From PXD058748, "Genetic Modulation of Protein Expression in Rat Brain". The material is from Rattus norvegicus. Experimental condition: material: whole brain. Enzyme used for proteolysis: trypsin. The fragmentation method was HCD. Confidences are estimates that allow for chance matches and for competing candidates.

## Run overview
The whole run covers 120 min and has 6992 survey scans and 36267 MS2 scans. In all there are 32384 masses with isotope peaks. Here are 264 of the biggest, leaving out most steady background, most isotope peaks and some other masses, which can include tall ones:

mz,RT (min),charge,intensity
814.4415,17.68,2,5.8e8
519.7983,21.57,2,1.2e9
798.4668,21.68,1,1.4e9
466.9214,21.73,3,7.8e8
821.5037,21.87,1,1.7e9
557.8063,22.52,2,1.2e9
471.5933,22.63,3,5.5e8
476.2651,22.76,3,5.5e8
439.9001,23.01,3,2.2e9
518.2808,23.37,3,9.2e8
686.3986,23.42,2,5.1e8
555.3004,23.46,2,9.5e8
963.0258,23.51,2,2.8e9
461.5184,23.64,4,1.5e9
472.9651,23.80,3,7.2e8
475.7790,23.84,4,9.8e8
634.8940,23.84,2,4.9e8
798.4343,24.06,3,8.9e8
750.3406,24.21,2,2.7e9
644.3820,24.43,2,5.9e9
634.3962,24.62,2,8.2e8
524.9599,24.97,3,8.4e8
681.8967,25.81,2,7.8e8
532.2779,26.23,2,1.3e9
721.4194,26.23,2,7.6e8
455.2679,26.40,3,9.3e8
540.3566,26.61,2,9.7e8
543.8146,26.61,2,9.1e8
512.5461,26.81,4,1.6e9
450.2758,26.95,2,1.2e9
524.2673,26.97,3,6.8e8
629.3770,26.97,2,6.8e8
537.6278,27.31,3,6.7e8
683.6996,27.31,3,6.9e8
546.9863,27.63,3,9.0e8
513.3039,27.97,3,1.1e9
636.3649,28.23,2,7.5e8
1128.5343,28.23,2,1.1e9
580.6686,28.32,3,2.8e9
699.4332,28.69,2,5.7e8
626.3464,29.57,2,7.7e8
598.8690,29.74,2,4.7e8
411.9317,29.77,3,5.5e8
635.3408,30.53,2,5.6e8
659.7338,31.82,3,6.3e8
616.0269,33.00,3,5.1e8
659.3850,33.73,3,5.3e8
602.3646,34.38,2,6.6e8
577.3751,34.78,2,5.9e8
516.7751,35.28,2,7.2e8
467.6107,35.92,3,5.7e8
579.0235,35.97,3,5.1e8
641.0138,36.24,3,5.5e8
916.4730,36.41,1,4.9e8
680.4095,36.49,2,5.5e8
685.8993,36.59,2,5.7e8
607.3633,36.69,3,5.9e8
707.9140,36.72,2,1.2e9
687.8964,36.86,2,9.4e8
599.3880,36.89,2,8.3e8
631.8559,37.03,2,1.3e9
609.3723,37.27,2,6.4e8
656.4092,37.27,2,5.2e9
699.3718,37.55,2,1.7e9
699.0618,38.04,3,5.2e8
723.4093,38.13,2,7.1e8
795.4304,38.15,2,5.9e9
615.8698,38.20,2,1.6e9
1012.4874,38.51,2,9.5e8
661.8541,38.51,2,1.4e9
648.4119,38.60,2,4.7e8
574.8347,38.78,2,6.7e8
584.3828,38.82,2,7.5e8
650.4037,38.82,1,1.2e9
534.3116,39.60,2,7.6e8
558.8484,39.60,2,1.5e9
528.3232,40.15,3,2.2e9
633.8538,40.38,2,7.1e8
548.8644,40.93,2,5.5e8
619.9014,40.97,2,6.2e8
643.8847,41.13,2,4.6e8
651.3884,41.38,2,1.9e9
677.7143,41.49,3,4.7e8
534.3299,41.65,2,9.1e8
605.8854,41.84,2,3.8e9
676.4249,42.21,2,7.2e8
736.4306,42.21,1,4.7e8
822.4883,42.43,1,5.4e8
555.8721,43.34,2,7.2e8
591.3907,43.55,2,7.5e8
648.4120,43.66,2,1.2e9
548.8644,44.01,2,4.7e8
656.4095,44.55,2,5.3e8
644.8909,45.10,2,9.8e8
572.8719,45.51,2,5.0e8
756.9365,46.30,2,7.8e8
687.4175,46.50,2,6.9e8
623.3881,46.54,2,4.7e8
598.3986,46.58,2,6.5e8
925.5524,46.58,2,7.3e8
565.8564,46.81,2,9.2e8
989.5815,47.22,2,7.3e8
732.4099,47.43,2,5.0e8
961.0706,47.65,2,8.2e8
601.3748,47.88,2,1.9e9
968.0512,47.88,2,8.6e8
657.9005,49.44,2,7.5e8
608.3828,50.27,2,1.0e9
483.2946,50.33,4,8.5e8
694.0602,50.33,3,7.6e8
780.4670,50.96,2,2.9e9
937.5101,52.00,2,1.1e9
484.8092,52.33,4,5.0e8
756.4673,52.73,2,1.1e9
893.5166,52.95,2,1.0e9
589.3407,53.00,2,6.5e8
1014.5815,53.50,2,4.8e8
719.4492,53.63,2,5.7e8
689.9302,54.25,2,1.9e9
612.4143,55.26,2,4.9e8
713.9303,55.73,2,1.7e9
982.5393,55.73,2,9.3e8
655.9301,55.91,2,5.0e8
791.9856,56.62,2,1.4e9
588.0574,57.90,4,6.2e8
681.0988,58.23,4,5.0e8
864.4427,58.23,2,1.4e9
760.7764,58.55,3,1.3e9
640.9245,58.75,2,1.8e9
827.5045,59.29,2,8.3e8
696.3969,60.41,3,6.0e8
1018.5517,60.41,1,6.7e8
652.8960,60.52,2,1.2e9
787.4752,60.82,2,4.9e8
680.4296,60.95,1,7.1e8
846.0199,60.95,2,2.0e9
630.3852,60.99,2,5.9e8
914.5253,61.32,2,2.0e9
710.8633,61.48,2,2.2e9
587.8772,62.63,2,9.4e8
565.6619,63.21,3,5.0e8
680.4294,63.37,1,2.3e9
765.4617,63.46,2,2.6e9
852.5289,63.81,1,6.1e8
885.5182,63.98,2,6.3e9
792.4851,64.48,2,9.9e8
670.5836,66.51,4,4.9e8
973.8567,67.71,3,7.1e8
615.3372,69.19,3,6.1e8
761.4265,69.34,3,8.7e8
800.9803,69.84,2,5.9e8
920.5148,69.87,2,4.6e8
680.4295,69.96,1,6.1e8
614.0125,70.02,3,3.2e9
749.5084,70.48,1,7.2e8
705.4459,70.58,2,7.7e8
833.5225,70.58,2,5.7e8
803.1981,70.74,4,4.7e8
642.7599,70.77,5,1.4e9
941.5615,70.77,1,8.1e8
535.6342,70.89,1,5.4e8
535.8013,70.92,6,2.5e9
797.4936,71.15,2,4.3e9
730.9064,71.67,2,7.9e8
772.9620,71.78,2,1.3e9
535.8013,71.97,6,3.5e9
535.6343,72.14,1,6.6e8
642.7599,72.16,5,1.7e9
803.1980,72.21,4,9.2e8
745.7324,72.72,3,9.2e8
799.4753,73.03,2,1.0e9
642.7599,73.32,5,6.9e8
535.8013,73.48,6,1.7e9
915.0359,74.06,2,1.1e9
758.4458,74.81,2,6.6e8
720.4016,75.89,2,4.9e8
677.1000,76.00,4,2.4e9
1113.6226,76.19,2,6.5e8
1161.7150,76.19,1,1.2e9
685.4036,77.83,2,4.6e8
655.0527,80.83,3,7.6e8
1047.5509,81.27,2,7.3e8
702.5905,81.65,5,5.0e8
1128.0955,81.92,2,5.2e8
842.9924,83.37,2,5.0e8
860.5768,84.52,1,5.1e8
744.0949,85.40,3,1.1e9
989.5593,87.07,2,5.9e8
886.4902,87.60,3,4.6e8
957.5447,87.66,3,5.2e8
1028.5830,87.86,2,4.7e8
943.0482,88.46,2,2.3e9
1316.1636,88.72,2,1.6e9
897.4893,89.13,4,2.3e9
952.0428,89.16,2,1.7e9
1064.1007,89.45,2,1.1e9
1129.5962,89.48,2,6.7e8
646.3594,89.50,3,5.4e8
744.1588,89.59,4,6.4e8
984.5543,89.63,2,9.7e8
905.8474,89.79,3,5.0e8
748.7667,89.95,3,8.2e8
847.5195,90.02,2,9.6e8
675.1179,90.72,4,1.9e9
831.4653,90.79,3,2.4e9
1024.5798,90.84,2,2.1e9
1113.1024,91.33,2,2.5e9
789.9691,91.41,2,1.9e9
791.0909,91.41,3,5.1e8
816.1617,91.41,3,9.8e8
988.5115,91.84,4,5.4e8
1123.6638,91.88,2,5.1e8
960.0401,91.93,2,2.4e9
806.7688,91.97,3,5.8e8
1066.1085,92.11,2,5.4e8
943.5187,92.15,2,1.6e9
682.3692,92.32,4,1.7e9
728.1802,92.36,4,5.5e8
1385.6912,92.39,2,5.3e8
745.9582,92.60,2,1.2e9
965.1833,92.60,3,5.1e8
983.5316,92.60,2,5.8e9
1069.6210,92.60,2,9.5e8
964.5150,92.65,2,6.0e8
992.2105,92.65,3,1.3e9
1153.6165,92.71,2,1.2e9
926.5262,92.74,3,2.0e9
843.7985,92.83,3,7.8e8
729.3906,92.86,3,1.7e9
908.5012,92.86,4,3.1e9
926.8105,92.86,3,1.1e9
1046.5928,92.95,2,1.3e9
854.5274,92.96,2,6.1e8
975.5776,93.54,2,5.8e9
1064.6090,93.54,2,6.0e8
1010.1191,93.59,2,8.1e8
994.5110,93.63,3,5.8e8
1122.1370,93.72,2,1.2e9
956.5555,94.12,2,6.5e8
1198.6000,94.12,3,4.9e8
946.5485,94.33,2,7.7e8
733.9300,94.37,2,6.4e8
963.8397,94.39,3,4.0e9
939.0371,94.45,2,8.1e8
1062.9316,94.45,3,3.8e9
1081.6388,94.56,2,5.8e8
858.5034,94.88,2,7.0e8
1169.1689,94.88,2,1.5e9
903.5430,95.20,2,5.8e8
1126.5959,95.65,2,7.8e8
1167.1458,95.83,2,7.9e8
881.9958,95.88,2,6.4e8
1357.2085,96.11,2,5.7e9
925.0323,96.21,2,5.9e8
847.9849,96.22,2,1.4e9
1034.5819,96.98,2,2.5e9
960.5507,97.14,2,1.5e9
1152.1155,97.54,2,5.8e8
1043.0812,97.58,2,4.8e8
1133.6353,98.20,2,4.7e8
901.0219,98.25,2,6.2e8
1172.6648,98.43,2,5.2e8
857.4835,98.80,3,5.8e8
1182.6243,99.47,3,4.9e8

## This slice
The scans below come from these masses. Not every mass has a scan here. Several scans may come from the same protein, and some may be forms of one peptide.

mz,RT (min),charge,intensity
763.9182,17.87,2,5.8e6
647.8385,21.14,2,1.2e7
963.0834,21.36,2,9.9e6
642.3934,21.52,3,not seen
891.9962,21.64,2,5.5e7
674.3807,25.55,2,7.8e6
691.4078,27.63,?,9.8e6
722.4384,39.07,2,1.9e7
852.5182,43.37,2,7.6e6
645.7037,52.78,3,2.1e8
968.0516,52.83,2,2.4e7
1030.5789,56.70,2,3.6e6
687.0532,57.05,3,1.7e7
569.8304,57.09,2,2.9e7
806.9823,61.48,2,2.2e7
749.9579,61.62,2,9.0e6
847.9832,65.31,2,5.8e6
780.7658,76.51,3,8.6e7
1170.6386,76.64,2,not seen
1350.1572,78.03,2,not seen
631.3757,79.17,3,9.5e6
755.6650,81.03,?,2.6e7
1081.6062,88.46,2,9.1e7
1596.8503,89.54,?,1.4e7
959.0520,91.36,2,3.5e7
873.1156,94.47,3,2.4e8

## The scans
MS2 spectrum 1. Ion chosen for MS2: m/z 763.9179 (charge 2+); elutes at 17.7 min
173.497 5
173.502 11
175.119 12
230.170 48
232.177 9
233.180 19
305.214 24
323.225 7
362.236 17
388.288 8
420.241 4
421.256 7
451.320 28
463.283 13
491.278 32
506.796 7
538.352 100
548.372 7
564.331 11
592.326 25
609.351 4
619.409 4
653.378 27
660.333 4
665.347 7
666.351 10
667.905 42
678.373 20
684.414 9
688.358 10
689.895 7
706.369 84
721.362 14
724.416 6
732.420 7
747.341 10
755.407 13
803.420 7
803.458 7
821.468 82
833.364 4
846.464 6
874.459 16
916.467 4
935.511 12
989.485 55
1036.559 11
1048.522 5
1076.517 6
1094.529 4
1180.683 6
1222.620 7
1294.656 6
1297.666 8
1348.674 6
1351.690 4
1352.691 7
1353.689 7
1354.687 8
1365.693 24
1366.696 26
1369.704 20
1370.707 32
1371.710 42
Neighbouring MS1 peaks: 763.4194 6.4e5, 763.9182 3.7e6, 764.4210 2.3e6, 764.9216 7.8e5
Top candidate: (+304.21)-GETGGSGEPK(+304.21) - 0.65; else anything else - 0.35
Fragment assignments: 706.369 [b5], 821.468 [y5], 491.278 [b2], 451.320 [y1], 592.326 [b3], 305.214 [intact tag], 678.373 [a5], 362.236 [b1], 755.407 [p-NH3²⁺], 463.283 [a2], 935.511 [y7], 1036.559 [y8], 564.331 [a3], 688.358 [b5-H2O], 803.458 [y5-H2O], 548.372 [y2], 1076.517 [b9], 1048.522 [a9]

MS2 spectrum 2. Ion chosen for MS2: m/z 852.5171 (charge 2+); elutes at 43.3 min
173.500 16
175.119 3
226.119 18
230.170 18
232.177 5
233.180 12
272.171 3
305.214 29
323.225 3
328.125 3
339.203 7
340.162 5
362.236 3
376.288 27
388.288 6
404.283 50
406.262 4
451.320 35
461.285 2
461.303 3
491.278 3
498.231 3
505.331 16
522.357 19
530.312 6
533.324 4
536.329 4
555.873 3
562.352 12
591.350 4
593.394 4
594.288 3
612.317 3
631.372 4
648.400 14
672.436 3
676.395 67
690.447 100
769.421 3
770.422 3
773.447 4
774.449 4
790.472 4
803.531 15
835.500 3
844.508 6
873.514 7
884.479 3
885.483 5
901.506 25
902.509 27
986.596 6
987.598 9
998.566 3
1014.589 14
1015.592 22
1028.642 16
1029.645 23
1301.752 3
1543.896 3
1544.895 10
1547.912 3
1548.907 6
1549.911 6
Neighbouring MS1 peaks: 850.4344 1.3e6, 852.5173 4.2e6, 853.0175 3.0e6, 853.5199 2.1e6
Top candidate: (+304.21)-VTGNPQLPAAK(+304.21) - 0.99
Fragment assignments: 690.447 [y4], 676.395 [b4], 404.283 [b1], 451.320 [y1], 305.214 [intact tag], 376.288 [a1], 902.509 [b6 M+1], 901.506 [b6], 522.357 [y2], 226.119 [internal PQ], 505.331 [b2], 1028.642 [y7], 803.531 [y5], 1014.589 [b7], 648.400 [a4], 562.352 [b3], 339.203 [internal PQL], 873.514 [a6], 986.596 [a7], 340.162 [internal NPQ], 593.394 [y3], 773.447 [b5], 884.479 [b6-NH3], 672.436 [y4-H2O]

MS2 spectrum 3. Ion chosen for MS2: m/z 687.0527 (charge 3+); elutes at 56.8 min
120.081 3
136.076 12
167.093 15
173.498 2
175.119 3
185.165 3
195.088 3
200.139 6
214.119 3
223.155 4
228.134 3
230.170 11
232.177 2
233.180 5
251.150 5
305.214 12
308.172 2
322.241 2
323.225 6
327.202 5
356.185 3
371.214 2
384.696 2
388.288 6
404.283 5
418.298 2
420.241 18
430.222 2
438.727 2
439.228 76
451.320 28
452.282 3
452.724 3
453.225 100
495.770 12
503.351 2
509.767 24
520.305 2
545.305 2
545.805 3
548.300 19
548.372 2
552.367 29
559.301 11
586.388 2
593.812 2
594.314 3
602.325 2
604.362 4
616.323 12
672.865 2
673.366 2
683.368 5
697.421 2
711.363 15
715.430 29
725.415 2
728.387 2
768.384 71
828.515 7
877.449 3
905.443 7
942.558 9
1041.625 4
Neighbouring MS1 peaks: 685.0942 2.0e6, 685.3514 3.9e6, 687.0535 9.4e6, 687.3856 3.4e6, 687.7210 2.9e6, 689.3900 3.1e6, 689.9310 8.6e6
Top candidate: (+304.21)-DQYGHLVNIYTK(+304.21) - 0.99
Fragment assignments: 453.225 [b5²⁺], 768.384 [b4], 715.430 [y3], 552.367 [y2], 451.320 [y1], 509.767 [b6²⁺], 548.300 [b2], 420.241 [b1], 167.093 [internal GH-CO], 711.363 [b3], 616.323 [b8²⁺], 136.076 [imm. Y], 305.214 [intact tag], 559.301 [b7²⁺], 942.558 [y5], 905.443 [b5], 828.515 [y4], 200.139 [internal NI-CO], 683.368 [a3], 327.202 [internal LVN], 251.150 [internal HL], 1041.625 [y6], 223.155 [internal HL-CO], 195.088 [internal GH], 214.119 [internal VN], 877.449 [a5], 228.134 [internal NI], 673.366 [b9²⁺ M+1], 672.865 [b9²⁺], 308.172 [internal GHL], 697.421 [y3-H2O], 520.305 [a2]

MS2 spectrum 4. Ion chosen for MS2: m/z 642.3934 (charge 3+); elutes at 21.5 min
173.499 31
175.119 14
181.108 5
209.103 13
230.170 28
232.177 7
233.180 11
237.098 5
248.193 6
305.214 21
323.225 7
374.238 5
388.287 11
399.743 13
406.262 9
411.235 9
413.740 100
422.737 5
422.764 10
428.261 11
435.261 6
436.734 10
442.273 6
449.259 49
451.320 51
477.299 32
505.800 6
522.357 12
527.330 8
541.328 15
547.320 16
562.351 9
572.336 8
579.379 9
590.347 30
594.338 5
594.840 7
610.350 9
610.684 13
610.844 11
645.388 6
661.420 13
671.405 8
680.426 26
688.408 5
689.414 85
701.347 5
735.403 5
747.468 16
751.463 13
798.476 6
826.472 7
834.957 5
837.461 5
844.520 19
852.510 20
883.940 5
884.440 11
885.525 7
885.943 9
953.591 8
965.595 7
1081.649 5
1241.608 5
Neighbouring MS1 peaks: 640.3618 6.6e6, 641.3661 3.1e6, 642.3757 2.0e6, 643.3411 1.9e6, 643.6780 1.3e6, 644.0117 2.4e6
Top candidate: (+304.21)-K(+304.21)TDQPPQAK(+304.21) - 0.98
Fragment assignments: 451.320 [y1], 477.299 [b3²⁺], 305.214 [intact tag], 844.520 [y5], 747.468 [y4], 541.328 [b4²⁺], 522.357 [y2], 422.764 [y5²⁺], 953.591 [b3], 1081.649 [b4], 374.238 [y4²⁺]

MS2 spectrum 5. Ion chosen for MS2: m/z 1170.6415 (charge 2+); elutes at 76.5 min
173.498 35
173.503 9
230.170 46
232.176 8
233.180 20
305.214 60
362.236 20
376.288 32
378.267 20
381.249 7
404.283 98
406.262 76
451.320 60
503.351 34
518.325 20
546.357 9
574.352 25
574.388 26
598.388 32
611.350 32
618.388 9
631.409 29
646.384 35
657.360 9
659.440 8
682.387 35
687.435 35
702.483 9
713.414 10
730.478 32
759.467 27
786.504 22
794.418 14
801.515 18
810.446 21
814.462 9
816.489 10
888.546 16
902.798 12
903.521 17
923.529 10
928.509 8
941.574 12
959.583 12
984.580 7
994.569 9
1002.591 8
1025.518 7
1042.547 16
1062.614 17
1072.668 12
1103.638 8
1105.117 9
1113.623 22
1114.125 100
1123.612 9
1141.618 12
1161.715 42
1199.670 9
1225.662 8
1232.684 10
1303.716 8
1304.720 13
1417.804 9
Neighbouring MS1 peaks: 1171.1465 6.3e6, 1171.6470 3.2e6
Top candidate: (+304.21)-TPALVFEHVNNTDFK(+304.21) - 0.99
Fragment assignments: 406.262 [b1], 305.214 [intact tag], 451.320 [y1], 687.435 [b4], 598.388 [y2], 574.352 [b3], 786.504 [b5], 378.267 [a1], 1062.614 [b7], 1042.547 [y6], 1141.618 [y7], 713.414 [y3], 1199.670 [b8], 1123.612 [y7-H2O], 657.360 [internal PALVFE], 546.357 [a3], 814.462 [y4], 659.440 [a4], 928.509 [y5], 1025.518 [y6-NH3], 381.249 [internal PALV]

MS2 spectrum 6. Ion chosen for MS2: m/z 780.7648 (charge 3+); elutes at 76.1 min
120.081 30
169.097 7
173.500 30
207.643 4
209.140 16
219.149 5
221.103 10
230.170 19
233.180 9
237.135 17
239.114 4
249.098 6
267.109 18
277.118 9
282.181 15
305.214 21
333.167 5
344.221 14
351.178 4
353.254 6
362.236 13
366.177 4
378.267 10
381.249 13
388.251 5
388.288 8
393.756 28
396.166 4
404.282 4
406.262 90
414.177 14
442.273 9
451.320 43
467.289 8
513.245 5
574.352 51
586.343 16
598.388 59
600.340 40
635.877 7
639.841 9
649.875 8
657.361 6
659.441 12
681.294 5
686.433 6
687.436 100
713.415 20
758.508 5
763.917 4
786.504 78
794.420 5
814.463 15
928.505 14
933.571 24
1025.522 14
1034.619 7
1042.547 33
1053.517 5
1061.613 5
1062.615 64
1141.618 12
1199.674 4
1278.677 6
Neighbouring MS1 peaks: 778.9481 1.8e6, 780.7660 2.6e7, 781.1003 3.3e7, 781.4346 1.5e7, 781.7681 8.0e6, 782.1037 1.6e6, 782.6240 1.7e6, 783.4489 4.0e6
The same neutral mass as scan 5, at another charge and at about the same time. Shared peaks include scan 5's b8, y1, y2, y3, y4, y5, y6 and y7.
Top candidate: (+304.21)-TPALVFEHVNNTDFK(+304.21) - 0.99
Fragment assignments: 687.436 [b4], 406.262 [b1], 786.504 [b5], 1062.615 [b7], 598.388 [y2], 574.352 [b3], 451.320 [y1], 600.340 [b8²⁺], 1042.547 [y6], 120.081 [imm. F], 933.571 [b6], 305.214 [intact tag], 713.415 [y3], 267.109 [internal EH], 237.135 [internal HV], 209.140 [internal HV-CO], 282.181 [internal PAL], 814.463 [y4], 1025.522 [y6-NH3], 414.177 [internal FEH], 928.505 [y5], 381.249 [internal PALV], 1141.618 [y7], 659.441 [a4], 378.267 [a1], 277.118 [internal FE], 639.841 [y8²⁺], 649.875 [b9²⁺], 1034.619 [a7], 169.097 [internal PA], 1278.677 [y8], 249.098 [internal EH-H2O], 657.361 [internal PALVFE], 758.508 [a5], 513.245 [internal VFEH], 763.917 [b11²⁺], 396.166 [internal FEH-H2O], 351.178 [internal HVN], 366.177 [internal EHV], 239.114 [internal EH-CO], 1199.674 [b8]

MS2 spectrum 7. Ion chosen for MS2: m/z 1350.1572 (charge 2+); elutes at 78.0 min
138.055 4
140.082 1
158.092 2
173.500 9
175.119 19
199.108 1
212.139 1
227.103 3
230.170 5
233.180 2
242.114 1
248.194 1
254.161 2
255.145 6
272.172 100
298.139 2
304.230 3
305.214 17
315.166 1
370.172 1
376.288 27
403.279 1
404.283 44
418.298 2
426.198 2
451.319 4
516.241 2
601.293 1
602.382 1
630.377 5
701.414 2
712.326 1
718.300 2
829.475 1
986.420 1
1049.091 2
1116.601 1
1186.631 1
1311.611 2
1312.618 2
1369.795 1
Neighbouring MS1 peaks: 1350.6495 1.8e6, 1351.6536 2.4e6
Top candidate: (+304.21)-VPEAQTGQASDYGLFLSDEDPR - 0.90
Fragment assignments: 272.172 [y2], 404.283 [b1], 376.288 [a1], 175.119 [y1], 305.214 [intact tag], 255.145 [y2-NH3], 630.377 [b3], 227.103 [internal PE], 158.092 [y1-NH3], 701.414 [b4], 426.198 [internal PEAQ], 1312.618 [y11 M+1], 254.161 [y2-H2O], 298.139 [internal PEA], 1311.611 [y11], 516.241 [y4], 718.300 [y6], 602.382 [a3], 370.172 [y3-NH3], 199.108 [internal PE-CO], 829.475 [b5], 1186.631 [b9]

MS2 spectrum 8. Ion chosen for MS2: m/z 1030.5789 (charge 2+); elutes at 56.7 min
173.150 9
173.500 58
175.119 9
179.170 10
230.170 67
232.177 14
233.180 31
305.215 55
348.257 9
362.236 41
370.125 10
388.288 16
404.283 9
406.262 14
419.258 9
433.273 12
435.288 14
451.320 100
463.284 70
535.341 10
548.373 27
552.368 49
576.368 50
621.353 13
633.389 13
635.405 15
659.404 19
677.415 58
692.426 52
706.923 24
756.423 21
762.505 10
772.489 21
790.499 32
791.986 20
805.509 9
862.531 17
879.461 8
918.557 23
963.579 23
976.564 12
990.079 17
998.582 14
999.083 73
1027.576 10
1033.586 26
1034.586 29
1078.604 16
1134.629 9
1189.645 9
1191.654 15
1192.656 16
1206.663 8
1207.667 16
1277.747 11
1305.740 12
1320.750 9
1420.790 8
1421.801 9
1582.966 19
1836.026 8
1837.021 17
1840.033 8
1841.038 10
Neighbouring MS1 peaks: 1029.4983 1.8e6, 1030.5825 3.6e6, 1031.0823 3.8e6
Top candidate: (+304.21)-GTITIQDTGIGM(+15.99)TK(+304.21) - 0.99
Fragment assignments: 451.320 [y1], 463.284 [b2], 677.415 [b4], 305.215 [intact tag], 692.426 [y4-CH4SO], 576.368 [b3], 552.368 [y2], 362.236 [b1], 790.499 [b5], 1034.586 [b7 M+1], 548.373 [a3], 1033.586 [b7], 963.579 [y7-CH4SO], 918.557 [b6], 772.489 [b5-H2O], 756.423 [y4], 659.404 [b4-H2O], 862.531 [y6-CH4SO], 1192.656 [b9 M+1], 1078.604 [y8-CH4SO], 1191.654 [b9], 635.405 [y3-CH4SO], 435.288 [a2], 998.582 [p-CH4SO²⁺], 535.341 [y2-NH3], 1027.576 [y7], 762.505 [a5], 805.509 [y5-CH4SO], 1421.801 [y11-CH4SO M+1], 1134.629 [b8], 1420.790 [y11-CH4SO], 1206.663 [y9-CH4SO]

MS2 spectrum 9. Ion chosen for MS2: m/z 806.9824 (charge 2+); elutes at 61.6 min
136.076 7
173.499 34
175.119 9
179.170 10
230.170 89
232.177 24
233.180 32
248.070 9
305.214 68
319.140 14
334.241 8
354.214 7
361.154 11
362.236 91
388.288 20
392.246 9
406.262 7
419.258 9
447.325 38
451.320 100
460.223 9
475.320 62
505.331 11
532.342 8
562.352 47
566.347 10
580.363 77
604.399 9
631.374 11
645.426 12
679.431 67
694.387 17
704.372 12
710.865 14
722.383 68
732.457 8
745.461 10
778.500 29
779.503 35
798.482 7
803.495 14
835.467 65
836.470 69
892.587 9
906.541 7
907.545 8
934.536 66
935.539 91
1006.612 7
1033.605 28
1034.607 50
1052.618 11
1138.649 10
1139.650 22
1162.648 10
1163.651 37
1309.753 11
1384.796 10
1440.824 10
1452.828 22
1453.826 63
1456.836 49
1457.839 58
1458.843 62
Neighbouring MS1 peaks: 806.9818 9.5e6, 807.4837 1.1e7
Top candidate: (+304.21)-GISC(+57.02)IVVEK(+304.21) - 0.99
Fragment assignments: 451.320 [y1], 362.236 [b1], 580.363 [y2], 836.470 [b5 M+1], 722.383 [b4], 305.214 [intact tag], 679.431 [y3], 934.536 [b6], 835.467 [b5], 475.320 [b2], 562.352 [b3], 447.325 [a2], 778.500 [y4], 1033.605 [b7], 694.387 [a4], 704.372 [b4-H2O], 361.154 [internal ISC(+57.02)], 1138.649 [y7], 1162.648 [b8], 460.223 [internal SC(+57.02)IV], 248.070 [internal SC(+57.02)], 907.545 [a6 M+1], 334.241 [a1], 906.541 [a6]

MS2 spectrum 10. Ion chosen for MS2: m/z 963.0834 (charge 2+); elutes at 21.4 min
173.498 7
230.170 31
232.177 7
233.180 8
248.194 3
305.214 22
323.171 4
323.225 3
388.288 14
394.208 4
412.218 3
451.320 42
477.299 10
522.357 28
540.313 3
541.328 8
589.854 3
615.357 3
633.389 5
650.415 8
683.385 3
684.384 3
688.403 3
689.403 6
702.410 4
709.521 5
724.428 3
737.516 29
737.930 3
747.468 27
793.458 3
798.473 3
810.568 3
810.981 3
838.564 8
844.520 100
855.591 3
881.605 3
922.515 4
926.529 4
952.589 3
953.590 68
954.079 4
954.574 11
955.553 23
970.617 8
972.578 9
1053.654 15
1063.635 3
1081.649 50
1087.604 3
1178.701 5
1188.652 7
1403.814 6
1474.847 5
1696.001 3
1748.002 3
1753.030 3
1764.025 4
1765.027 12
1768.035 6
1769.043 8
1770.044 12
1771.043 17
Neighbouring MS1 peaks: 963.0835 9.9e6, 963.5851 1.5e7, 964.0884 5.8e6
Same neutral mass as scan 4, in a different charge state and at about the same time. Shared peaks include scan 4's b3, b4, b4²⁺, y1, y2, y4 and y5.
Top candidate: (+304.21)-K(+304.21)TDQPPQAK(+304.21) - 0.99
Fragment assignments: 844.520 [y5], 953.590 [b3], 1081.649 [b4], 451.320 [y1], 737.516 [b1], 522.357 [y2], 747.468 [y4], 955.553 [y6-NH3], 305.214 [intact tag], 1053.654 [a4], 954.574 [p-NH3²⁺], 972.578 [y6], 650.415 [y3], 541.328 [b4²⁺], 838.564 [b2], 1188.652 [y8], 1403.814 [b7], 633.389 [y3-NH3], 1178.701 [b5], 709.521 [a1], 1474.847 [b8], 394.208 [internal PPQA], 323.171 [internal QPP], 954.079 [p-H2O²⁺], 702.410 [b7²⁺], 589.854 [b5²⁺], 1087.604 [y7], 1063.635 [b4-H2O], 737.930 [b8²⁺], 810.568 [a2]

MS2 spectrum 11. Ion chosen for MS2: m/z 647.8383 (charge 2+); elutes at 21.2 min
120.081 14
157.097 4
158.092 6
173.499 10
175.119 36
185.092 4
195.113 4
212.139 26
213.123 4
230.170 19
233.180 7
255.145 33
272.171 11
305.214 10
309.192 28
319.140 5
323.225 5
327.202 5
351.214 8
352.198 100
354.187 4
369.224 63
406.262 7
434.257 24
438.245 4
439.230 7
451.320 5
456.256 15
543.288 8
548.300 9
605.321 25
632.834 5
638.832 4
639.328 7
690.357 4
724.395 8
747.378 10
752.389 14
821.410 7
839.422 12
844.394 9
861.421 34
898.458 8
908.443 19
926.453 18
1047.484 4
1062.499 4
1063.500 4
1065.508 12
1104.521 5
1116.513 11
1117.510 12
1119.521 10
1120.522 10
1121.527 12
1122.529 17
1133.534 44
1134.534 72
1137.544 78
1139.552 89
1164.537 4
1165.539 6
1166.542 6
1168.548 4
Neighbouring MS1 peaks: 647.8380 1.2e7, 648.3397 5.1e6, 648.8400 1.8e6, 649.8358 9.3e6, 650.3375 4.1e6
Top candidate: (+304.21)-ENGFSSPPR - 0.99
Fragment assignments: 352.198 [y3-NH3], 369.224 [y3], 175.119 [y1], 861.421 [y8], 255.145 [y2-NH3], 605.321 [b3], 434.257 [b1], 908.443 [b6-H2O], 926.453 [b6], 456.256 [y4], 120.081 [imm. F], 752.389 [b4], 839.422 [b5], 272.171 [y2], 305.214 [intact tag], 747.378 [y7], 548.300 [b2], 844.394 [y8-NH3], 724.395 [a4], 351.214 [y3-H2O], 543.288 [y5], 898.458 [a6], 439.230 [y4-NH3], 406.262 [a1], 639.328 [p-NH3²⁺], 821.410 [b5-H2O], 158.092 [y1-NH3], 319.140 [internal NGF], 438.245 [y4-H2O], 157.097 [internal SP-CO], 690.357 [y6], 185.092 [internal SP], 638.832 [p-H2O²⁺], 195.113 [internal PP]

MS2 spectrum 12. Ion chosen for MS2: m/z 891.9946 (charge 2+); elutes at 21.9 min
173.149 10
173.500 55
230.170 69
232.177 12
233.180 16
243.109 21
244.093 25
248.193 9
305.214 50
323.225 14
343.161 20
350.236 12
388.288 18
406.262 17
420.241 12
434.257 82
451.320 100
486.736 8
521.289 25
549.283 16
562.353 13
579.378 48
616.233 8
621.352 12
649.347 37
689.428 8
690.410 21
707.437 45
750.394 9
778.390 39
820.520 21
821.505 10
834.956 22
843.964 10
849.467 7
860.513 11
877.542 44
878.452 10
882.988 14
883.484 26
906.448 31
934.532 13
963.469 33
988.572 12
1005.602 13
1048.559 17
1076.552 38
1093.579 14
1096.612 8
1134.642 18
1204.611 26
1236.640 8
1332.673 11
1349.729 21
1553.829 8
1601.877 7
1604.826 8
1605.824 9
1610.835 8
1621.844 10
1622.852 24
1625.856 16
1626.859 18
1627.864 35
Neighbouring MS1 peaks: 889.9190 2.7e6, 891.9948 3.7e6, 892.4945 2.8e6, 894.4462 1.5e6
Top candidate: (+304.21)-ESQEQGLQQK(+304.21) - 0.99
Fragment assignments: 451.320 [y1], 434.257 [b1], 305.214 [intact tag], 579.378 [y2], 707.437 [y3], 877.542 [y5], 778.390 [b4], 1076.552 [b7], 649.347 [b3], 963.469 [b6], 906.448 [b5], 1204.611 [b8], 883.484 [p-NH3²⁺], 521.289 [b2], 1349.729 [y9], 820.520 [y4], 690.410 [y3-NH3], 1134.642 [y7], 1048.559 [a7], 406.262 [a1], 882.988 [p-H2O²⁺], 1005.602 [y6], 562.353 [y2-NH3], 621.352 [a3], 988.572 [y6-NH3], 1332.673 [b9], 860.513 [y5-NH3], 878.452 [a5], 750.394 [a4], 689.428 [y3-H2O]

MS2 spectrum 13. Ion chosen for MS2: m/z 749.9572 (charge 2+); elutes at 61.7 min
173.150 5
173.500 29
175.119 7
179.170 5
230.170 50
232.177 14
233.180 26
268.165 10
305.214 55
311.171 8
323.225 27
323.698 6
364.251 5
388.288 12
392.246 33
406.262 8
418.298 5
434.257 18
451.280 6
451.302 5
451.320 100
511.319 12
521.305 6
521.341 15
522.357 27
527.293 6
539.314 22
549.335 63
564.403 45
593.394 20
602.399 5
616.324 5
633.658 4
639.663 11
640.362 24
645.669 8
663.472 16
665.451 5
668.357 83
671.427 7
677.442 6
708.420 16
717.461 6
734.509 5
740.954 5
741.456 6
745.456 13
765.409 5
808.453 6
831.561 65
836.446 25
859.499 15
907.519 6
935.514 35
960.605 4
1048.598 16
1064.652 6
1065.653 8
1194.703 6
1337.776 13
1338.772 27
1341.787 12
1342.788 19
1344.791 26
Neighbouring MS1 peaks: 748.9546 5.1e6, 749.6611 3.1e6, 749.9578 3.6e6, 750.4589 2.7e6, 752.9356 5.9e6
Top candidate: (+304.21)-SFEPAVLK(+304.21) - 0.99
Fragment assignments: 451.320 [y1], 668.357 [b3], 831.561 [y5], 305.214 [intact tag], 564.403 [y2], 935.514 [b6], 392.246 [b1], 836.446 [b5], 640.362 [a3], 539.314 [b2], 663.472 [y3], 1048.598 [b7], 511.319 [a2], 268.165 [internal PAV], 808.453 [a5], 741.456 [p-H2O²⁺ M+1], 907.519 [a6], 521.305 [b2-H2O], 765.409 [b4], 734.509 [y4], 364.251 [a1], 740.954 [p-H2O²⁺], 960.605 [y6]

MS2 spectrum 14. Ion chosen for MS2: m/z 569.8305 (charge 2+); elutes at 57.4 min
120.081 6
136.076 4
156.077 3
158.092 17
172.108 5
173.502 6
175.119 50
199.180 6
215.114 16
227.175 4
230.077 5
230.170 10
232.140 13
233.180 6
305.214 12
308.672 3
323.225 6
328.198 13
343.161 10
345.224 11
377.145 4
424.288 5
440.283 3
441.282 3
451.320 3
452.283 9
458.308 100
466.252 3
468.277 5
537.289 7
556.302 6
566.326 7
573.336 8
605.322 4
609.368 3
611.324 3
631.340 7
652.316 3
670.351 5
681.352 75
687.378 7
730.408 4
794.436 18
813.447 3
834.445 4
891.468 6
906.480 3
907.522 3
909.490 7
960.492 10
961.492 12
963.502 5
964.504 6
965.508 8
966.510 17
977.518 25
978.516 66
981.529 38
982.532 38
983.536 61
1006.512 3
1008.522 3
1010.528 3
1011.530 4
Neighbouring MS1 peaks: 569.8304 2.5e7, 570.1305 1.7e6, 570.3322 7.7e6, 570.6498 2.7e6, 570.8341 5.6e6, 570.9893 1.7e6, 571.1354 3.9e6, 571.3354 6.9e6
Top candidate: (+304.21)-FNDILGR - 0.99
Fragment assignments: 458.308 [y4], 681.352 [b3], 175.119 [y1], 794.436 [b4], 158.092 [y1-NH3], 215.114 [y2-NH3], 328.198 [y3-NH3], 232.140 [y2], 305.214 [intact tag], 345.224 [y3], 343.161 [internal NDI], 452.283 [b1], 573.336 [y5], 566.326 [b2], 687.378 [y6], 199.180 [internal IL-CO], 120.081 [imm. F], 424.288 [a1], 230.077 [internal ND], 670.351 [y6-NH3], 227.175 [internal IL], 907.522 [b5], 441.282 [y4-NH3]

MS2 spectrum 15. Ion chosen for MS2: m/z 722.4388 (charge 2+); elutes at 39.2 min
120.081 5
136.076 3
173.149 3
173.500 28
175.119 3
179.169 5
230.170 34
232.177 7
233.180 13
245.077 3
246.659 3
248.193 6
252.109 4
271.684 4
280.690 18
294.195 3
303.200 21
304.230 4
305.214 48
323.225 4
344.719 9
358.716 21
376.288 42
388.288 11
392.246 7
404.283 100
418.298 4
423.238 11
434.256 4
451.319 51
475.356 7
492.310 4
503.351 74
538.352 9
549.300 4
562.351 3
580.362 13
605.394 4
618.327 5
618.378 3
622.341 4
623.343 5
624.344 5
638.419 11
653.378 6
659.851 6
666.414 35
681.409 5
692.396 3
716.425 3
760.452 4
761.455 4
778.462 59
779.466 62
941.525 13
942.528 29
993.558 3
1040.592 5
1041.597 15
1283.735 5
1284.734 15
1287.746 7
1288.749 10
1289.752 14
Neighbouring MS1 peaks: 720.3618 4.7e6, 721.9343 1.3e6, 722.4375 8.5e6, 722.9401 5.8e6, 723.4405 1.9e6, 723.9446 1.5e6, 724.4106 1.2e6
Top candidate: (+304.21)-VVYPTEK(+304.21) - 0.99
Fragment assignments: 404.283 [b1], 503.351 [b2], 778.462 [y4], 451.319 [y1], 305.214 [intact tag], 376.288 [a1], 666.414 [b3], 580.362 [y2], 941.525 [y5], 638.419 [a3], 475.356 [a2], 681.409 [y3], 1040.592 [y6], 760.452 [y4-H2O], 993.558 [b6], 136.076 [imm. Y], 562.351 [y2-H2O]

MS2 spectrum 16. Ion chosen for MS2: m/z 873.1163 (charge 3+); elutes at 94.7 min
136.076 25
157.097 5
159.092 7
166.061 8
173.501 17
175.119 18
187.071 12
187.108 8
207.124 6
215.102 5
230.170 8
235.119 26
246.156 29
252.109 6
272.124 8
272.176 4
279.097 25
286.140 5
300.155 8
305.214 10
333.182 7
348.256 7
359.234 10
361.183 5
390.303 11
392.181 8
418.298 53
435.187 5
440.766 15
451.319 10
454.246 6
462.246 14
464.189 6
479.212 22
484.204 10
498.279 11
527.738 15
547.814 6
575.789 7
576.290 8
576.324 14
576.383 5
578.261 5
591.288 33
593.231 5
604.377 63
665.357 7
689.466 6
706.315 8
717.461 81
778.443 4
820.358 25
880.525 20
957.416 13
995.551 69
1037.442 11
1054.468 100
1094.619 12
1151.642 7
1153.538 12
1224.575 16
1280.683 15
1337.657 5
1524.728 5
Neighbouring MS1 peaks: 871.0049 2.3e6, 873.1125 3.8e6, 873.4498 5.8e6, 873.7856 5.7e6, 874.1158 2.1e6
Top candidate: (+304.21)-IWIYDVGELAVPHNDEWTR - 0.99
Fragment assignments: 1054.468 [y8], 717.461 [b3], 995.551 [b5], 604.377 [b2], 418.298 [b1], 591.288 [y4], 235.119 [internal PH], 279.097 [internal YD], 820.358 [y6], 136.076 [imm. Y], 479.212 [y7²⁺], 880.525 [b4], 175.119 [y1], 1224.575 [y10], 1280.683 [b8], 527.738 [y8²⁺], 462.246 [y3], 957.416 [y7], 187.071 [internal GE], 1153.538 [y9], 1094.619 [b6], 390.303 [a1], 1037.442 [y8-NH3], 305.214 [intact tag], 706.315 [y5], 187.108 [internal DV-CO], 300.155 [internal GEL], 272.124 [internal DVG], 392.181 [internal IYD], 1151.642 [b7], 159.092 [imm. W], 689.466 [a3], 207.124 [internal PH-CO], 252.109 [internal HN], 464.189 [internal PHND], 593.231 [internal PHNDE], 1337.657 [y11], 576.383 [a2], 157.097 [internal VG], 286.140 [internal VGE], 578.261 [internal WIYD], 435.187 [internal YDVG], 215.102 [internal DV]

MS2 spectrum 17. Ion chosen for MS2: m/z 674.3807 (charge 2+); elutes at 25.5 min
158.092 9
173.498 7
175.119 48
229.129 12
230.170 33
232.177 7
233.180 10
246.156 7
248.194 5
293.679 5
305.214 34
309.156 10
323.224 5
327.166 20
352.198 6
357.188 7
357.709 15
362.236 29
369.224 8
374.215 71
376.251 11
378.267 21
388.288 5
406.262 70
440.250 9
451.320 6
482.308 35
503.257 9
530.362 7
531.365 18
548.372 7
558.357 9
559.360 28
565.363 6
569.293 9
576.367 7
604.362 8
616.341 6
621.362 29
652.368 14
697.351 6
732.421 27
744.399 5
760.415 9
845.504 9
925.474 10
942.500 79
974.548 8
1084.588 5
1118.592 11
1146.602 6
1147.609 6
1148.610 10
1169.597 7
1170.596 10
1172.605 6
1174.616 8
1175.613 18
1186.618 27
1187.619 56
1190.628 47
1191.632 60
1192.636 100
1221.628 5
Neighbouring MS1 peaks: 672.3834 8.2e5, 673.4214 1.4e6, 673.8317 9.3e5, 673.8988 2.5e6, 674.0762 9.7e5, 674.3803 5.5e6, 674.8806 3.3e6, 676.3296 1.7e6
Top candidate: (+304.21)-TPTQLEGAAR - 0.99
Fragment assignments: 942.500 [y9], 374.215 [y4], 406.262 [b1], 175.119 [y1], 305.214 [intact tag], 732.421 [b4], 378.267 [a1], 327.166 [internal PTQ], 229.129 [y2-NH3], 309.156 [internal PTQ-H2O], 925.474 [y9-NH3], 440.250 [internal PTQL], 503.257 [y5], 845.504 [b5], 569.293 [internal PTQLE], 158.092 [y1-NH3], 604.362 [b3], 974.548 [b6], 357.188 [y4-NH3], 246.156 [y2], 576.367 [a3], 616.341 [y6], 744.399 [y7], 1084.588 [b8-H2O]

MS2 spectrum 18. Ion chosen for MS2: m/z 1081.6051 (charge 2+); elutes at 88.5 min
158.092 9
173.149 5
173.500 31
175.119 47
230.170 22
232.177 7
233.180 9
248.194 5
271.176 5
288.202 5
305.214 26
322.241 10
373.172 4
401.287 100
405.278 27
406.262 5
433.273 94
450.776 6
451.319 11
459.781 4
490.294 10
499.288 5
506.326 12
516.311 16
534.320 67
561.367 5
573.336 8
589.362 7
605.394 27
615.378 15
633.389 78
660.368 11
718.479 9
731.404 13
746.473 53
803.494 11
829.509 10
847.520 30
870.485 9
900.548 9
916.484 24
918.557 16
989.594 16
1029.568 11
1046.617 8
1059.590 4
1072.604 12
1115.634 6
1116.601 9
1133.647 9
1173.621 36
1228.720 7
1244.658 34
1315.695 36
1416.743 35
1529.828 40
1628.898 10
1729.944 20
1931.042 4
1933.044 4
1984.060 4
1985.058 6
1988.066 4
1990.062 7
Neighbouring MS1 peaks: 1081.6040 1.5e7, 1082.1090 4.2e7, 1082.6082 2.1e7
Top candidate: (+304.21)-QTVLTAAGSIGQASGDLLR - 0.99
Fragment assignments: 401.287 [y3], 433.273 [b1], 633.389 [b3], 534.320 [b2], 746.473 [b4], 175.119 [y1], 1529.828 [y16], 1173.621 [y12], 1315.695 [y14], 1416.743 [y15], 1244.658 [y13], 847.520 [b5], 605.394 [a3], 405.278 [a1], 305.214 [intact tag], 916.484 [y9], 1729.944 [y18], 516.311 [y4], 989.594 [b7], 918.557 [b6], 615.378 [b3-H2O], 731.404 [y7], 1072.604 [p-H2O²⁺], 506.326 [a2], 660.368 [y6], 1029.568 [y10], 829.509 [b5-H2O], 1628.898 [y17], 1133.647 [b9], 900.548 [b6-H2O], 718.479 [a4], 1116.601 [y11], 158.092 [y1-NH3], 1046.617 [b8], 573.336 [y5], 1228.720 [b10-H2O], 1115.634 [b9-H2O], 271.176 [y2-NH3], 499.288 [y4-NH3], 288.202 [y2], 373.172 [internal SGDL]

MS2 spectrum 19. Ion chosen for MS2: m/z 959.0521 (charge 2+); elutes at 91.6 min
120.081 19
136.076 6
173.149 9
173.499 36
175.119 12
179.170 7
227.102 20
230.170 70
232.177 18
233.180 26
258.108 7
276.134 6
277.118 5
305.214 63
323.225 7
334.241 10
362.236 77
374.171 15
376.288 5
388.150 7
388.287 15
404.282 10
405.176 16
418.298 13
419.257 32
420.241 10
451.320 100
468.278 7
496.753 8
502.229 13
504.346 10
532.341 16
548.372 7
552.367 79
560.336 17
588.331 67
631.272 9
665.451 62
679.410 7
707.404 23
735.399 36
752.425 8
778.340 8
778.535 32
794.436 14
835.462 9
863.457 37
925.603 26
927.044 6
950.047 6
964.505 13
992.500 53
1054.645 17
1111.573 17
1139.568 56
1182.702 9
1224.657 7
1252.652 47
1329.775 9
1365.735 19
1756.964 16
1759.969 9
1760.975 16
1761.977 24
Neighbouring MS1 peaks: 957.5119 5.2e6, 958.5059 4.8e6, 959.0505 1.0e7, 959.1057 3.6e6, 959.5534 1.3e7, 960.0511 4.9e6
Top candidate: (+304.21)-GPEFQEFLLTK(+304.21) - 0.99
Fragment assignments: 451.320 [y1], 552.367 [y2], 362.236 [b1], 588.331 [b3], 305.214 [intact tag], 665.451 [y3], 1139.568 [b7], 992.500 [b6], 1252.652 [b8], 863.457 [b5], 735.399 [b4], 778.535 [y4], 925.603 [y5], 707.404 [a4], 227.102 [internal PE], 120.081 [imm. F], 1365.735 [b9], 1111.573 [a7], 560.336 [a3], 1054.645 [y6], 405.176 [internal EFQ], 374.171 [internal PEF], 964.505 [a6], 502.229 [internal PEFQ], 334.241 [a1], 631.272 [internal PEFQE], 1182.702 [y7], 1329.775 [y8], 835.462 [a5], 778.340 [internal PEFQEF], 1224.657 [a8], 258.108 [internal QE], 276.134 [internal FQ], 950.047 [p-H2O²⁺], 277.118 [internal EF]

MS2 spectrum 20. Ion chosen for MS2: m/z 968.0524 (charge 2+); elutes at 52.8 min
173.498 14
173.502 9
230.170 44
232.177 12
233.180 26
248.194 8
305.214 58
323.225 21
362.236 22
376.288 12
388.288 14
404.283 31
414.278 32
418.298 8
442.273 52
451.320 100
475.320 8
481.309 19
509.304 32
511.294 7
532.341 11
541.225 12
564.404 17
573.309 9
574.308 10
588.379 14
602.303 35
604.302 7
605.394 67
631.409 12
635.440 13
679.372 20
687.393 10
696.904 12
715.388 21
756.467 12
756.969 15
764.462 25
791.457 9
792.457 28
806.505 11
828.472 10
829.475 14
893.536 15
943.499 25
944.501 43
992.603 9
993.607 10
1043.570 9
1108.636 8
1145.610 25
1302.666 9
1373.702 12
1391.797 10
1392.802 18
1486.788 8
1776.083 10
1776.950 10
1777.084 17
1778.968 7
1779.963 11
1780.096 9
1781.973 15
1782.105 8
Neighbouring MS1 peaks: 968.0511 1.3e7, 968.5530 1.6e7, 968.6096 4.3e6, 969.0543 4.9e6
Top candidate: (+304.21)-HC(+57.02)ILDVSGNAIK(+304.21) - 0.99
Fragment assignments: 451.320 [y1], 305.214 [intact tag], 442.273 [b1], 602.303 [b2], 414.278 [a1], 943.499 [b5], 715.388 [b3], 564.404 [y2], 893.536 [y6], 635.440 [y3], 806.505 [y5], 687.393 [a3], 828.472 [b4], 574.308 [a2], 993.607 [y7 M+1], 992.603 [y7]

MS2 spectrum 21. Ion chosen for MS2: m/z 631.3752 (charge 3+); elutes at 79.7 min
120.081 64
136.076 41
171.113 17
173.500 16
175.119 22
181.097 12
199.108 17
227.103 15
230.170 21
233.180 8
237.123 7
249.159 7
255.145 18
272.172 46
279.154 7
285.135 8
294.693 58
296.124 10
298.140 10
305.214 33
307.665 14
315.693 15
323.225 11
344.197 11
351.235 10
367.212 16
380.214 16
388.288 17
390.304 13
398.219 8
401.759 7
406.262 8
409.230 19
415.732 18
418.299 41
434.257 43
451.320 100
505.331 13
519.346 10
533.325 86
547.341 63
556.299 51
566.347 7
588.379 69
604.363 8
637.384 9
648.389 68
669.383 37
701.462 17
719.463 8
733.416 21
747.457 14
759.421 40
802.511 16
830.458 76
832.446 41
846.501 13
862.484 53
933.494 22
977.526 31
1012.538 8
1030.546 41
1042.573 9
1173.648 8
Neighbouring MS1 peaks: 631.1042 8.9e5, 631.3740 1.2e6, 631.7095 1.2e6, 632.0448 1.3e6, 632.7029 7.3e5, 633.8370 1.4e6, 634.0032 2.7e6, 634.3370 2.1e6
Top candidate: (+304.21)-EVPEAFLTLHK(+304.21) - 0.99
Fragment assignments: 451.320 [y1], 533.325 [b2], 830.458 [b5], 588.379 [y2], 120.081 [imm. F], 294.693 [y2²⁺], 434.257 [b1], 759.421 [b4], 305.214 [intact tag], 977.526 [b6], 701.462 [y3], 802.511 [y4], 505.331 [a2], 298.140 [internal PEA], 351.235 [y3²⁺], 1173.648 [b8-H2O], 406.262 [a1], 401.759 [y4²⁺]

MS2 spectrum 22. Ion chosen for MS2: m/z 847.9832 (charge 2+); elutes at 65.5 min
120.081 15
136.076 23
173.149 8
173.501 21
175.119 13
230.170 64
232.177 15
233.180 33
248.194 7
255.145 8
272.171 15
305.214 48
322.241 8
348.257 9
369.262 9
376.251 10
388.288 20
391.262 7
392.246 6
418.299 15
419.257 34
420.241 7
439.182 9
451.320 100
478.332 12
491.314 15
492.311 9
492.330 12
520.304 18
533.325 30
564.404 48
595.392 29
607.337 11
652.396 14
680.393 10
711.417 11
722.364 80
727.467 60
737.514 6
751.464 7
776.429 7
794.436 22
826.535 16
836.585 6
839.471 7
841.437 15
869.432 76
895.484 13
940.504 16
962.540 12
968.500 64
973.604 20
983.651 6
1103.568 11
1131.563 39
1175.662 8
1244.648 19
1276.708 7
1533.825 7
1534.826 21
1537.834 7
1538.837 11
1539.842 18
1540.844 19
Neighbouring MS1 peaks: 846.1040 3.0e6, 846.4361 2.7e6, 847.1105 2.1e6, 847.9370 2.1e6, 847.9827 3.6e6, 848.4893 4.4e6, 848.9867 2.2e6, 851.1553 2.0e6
Top candidate: (+304.21)-NTSDFVYLK(+304.21) - 0.99
Fragment assignments: 451.320 [y1], 722.364 [b4], 869.432 [b5], 968.500 [b6], 727.467 [y3], 305.214 [intact tag], 564.404 [y2], 1131.563 [b7], 419.257 [b1], 136.076 [imm. Y], 973.604 [y5], 1244.648 [b8], 520.304 [b2], 940.504 [a6], 826.535 [y4], 841.437 [a5], 120.081 [imm. F], 1103.568 [a7], 607.337 [b3], 492.311 [a2], 1175.662 [y7], 1276.708 [y8], 839.471 [p-NH3²⁺], 391.262 [a1]

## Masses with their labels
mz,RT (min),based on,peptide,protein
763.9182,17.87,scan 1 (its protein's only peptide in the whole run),(+304.21)-GETGGSGEPK(+304.21) (uncertain),"Inka2, if the peptide is right (rests on one peptide)"
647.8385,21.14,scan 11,(+304.21)-ENGFSSPPR,Top1
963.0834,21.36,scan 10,(+304.21)-K(+304.21)TDQPPQAK(+304.21),a variant or close relative of Hspa4
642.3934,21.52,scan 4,(+304.21)-K(+304.21)TDQPPQAK(+304.21),a variant or close relative of Hspa4
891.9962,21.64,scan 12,(+304.21)-ESQEQGLQQK(+304.21),Hip1r
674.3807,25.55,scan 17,(+304.21)-TPTQLEGAAR,Mta2
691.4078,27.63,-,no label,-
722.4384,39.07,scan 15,(+304.21)-VVYPTEK(+304.21),Nebl
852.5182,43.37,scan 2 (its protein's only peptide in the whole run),(+304.21)-VTGNPQLPAAK(+304.21),Paox (rests on one peptide)
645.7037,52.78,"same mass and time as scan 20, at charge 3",(+304.21)-HC(+57.02)ILDVSGNAIK(+304.21),Dlg1 (or a close relative)
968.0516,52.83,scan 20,(+304.21)-HC(+57.02)ILDVSGNAIK(+304.21),Dlg1 (or a close relative)
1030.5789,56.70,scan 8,(+304.21)-GTITIQDTGIGM(+15.99)TK(+304.21),Trap1
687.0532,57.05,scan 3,(+304.21)-DQYGHLVNIYTK(+304.21),Hip1r
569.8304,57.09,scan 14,(+304.21)-FNDILGR,Csnk2a1
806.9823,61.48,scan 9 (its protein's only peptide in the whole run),(+304.21)-GISC(+57.02)IVVEK(+304.21),Acad8 (rests on one peptide)
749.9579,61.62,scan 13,(+304.21)-SFEPAVLK(+304.21),Fto
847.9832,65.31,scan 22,(+304.21)-NTSDFVYLK(+304.21),Dlg1
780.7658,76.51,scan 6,(+304.21)-TPALVFEHVNNTDFK(+304.21),Csnk2a1
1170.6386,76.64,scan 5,(+304.21)-TPALVFEHVNNTDFK(+304.21),Csnk2a1
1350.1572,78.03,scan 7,(+304.21)-VPEAQTGQASDYGLFLSDEDPR,Tln2
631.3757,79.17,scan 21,(+304.21)-EVPEAFLTLHK(+304.21),Fto
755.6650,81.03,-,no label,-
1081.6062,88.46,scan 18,(+304.21)-QTVLTAAGSIGQASGDLLR,Tln2
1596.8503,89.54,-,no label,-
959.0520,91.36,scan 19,(+304.21)-GPEFQEFLLTK(+304.21),Rap1gap
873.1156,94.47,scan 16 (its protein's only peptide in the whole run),(+304.21)-IWIYDVGELAVPHNDEWTR,Dync1i1 (rests on one peptide)

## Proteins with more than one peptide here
- Scans 3 and 12: 2 peptides of Huntingtin-interacting protein 1-related protein (Hip1r, Q99PW9). These scans cover residues 136-147 and 617-626 of its 1079 residues.
- Scans 5, 6 and 14: 2 peptides of Casein kinase II subunit alpha (Csnk2a1, P19139). These scans cover residues 108-122 and 269-275 of its 391 residues.
- Scans 7 and 18: 2 peptides of Talin 2 (Tln2, D3ZA84). These scans cover residues 40-61 and 640-658 of its 2559 residues.
- Scans 13 and 21: 2 peptides of Alpha-ketoglutarate-dependent dioxygenase FTO (Fto, Q2A121). These scans cover residues 64-74 and 355-362 of its 502 residues.
- Scans 20 and 22: 2 peptides of Disks large homolog 1 (Dlg1, Q62696). These scans cover residues 392-400 and 812-823 of its 911 residues. 1 of the peptides could also come from a close relative.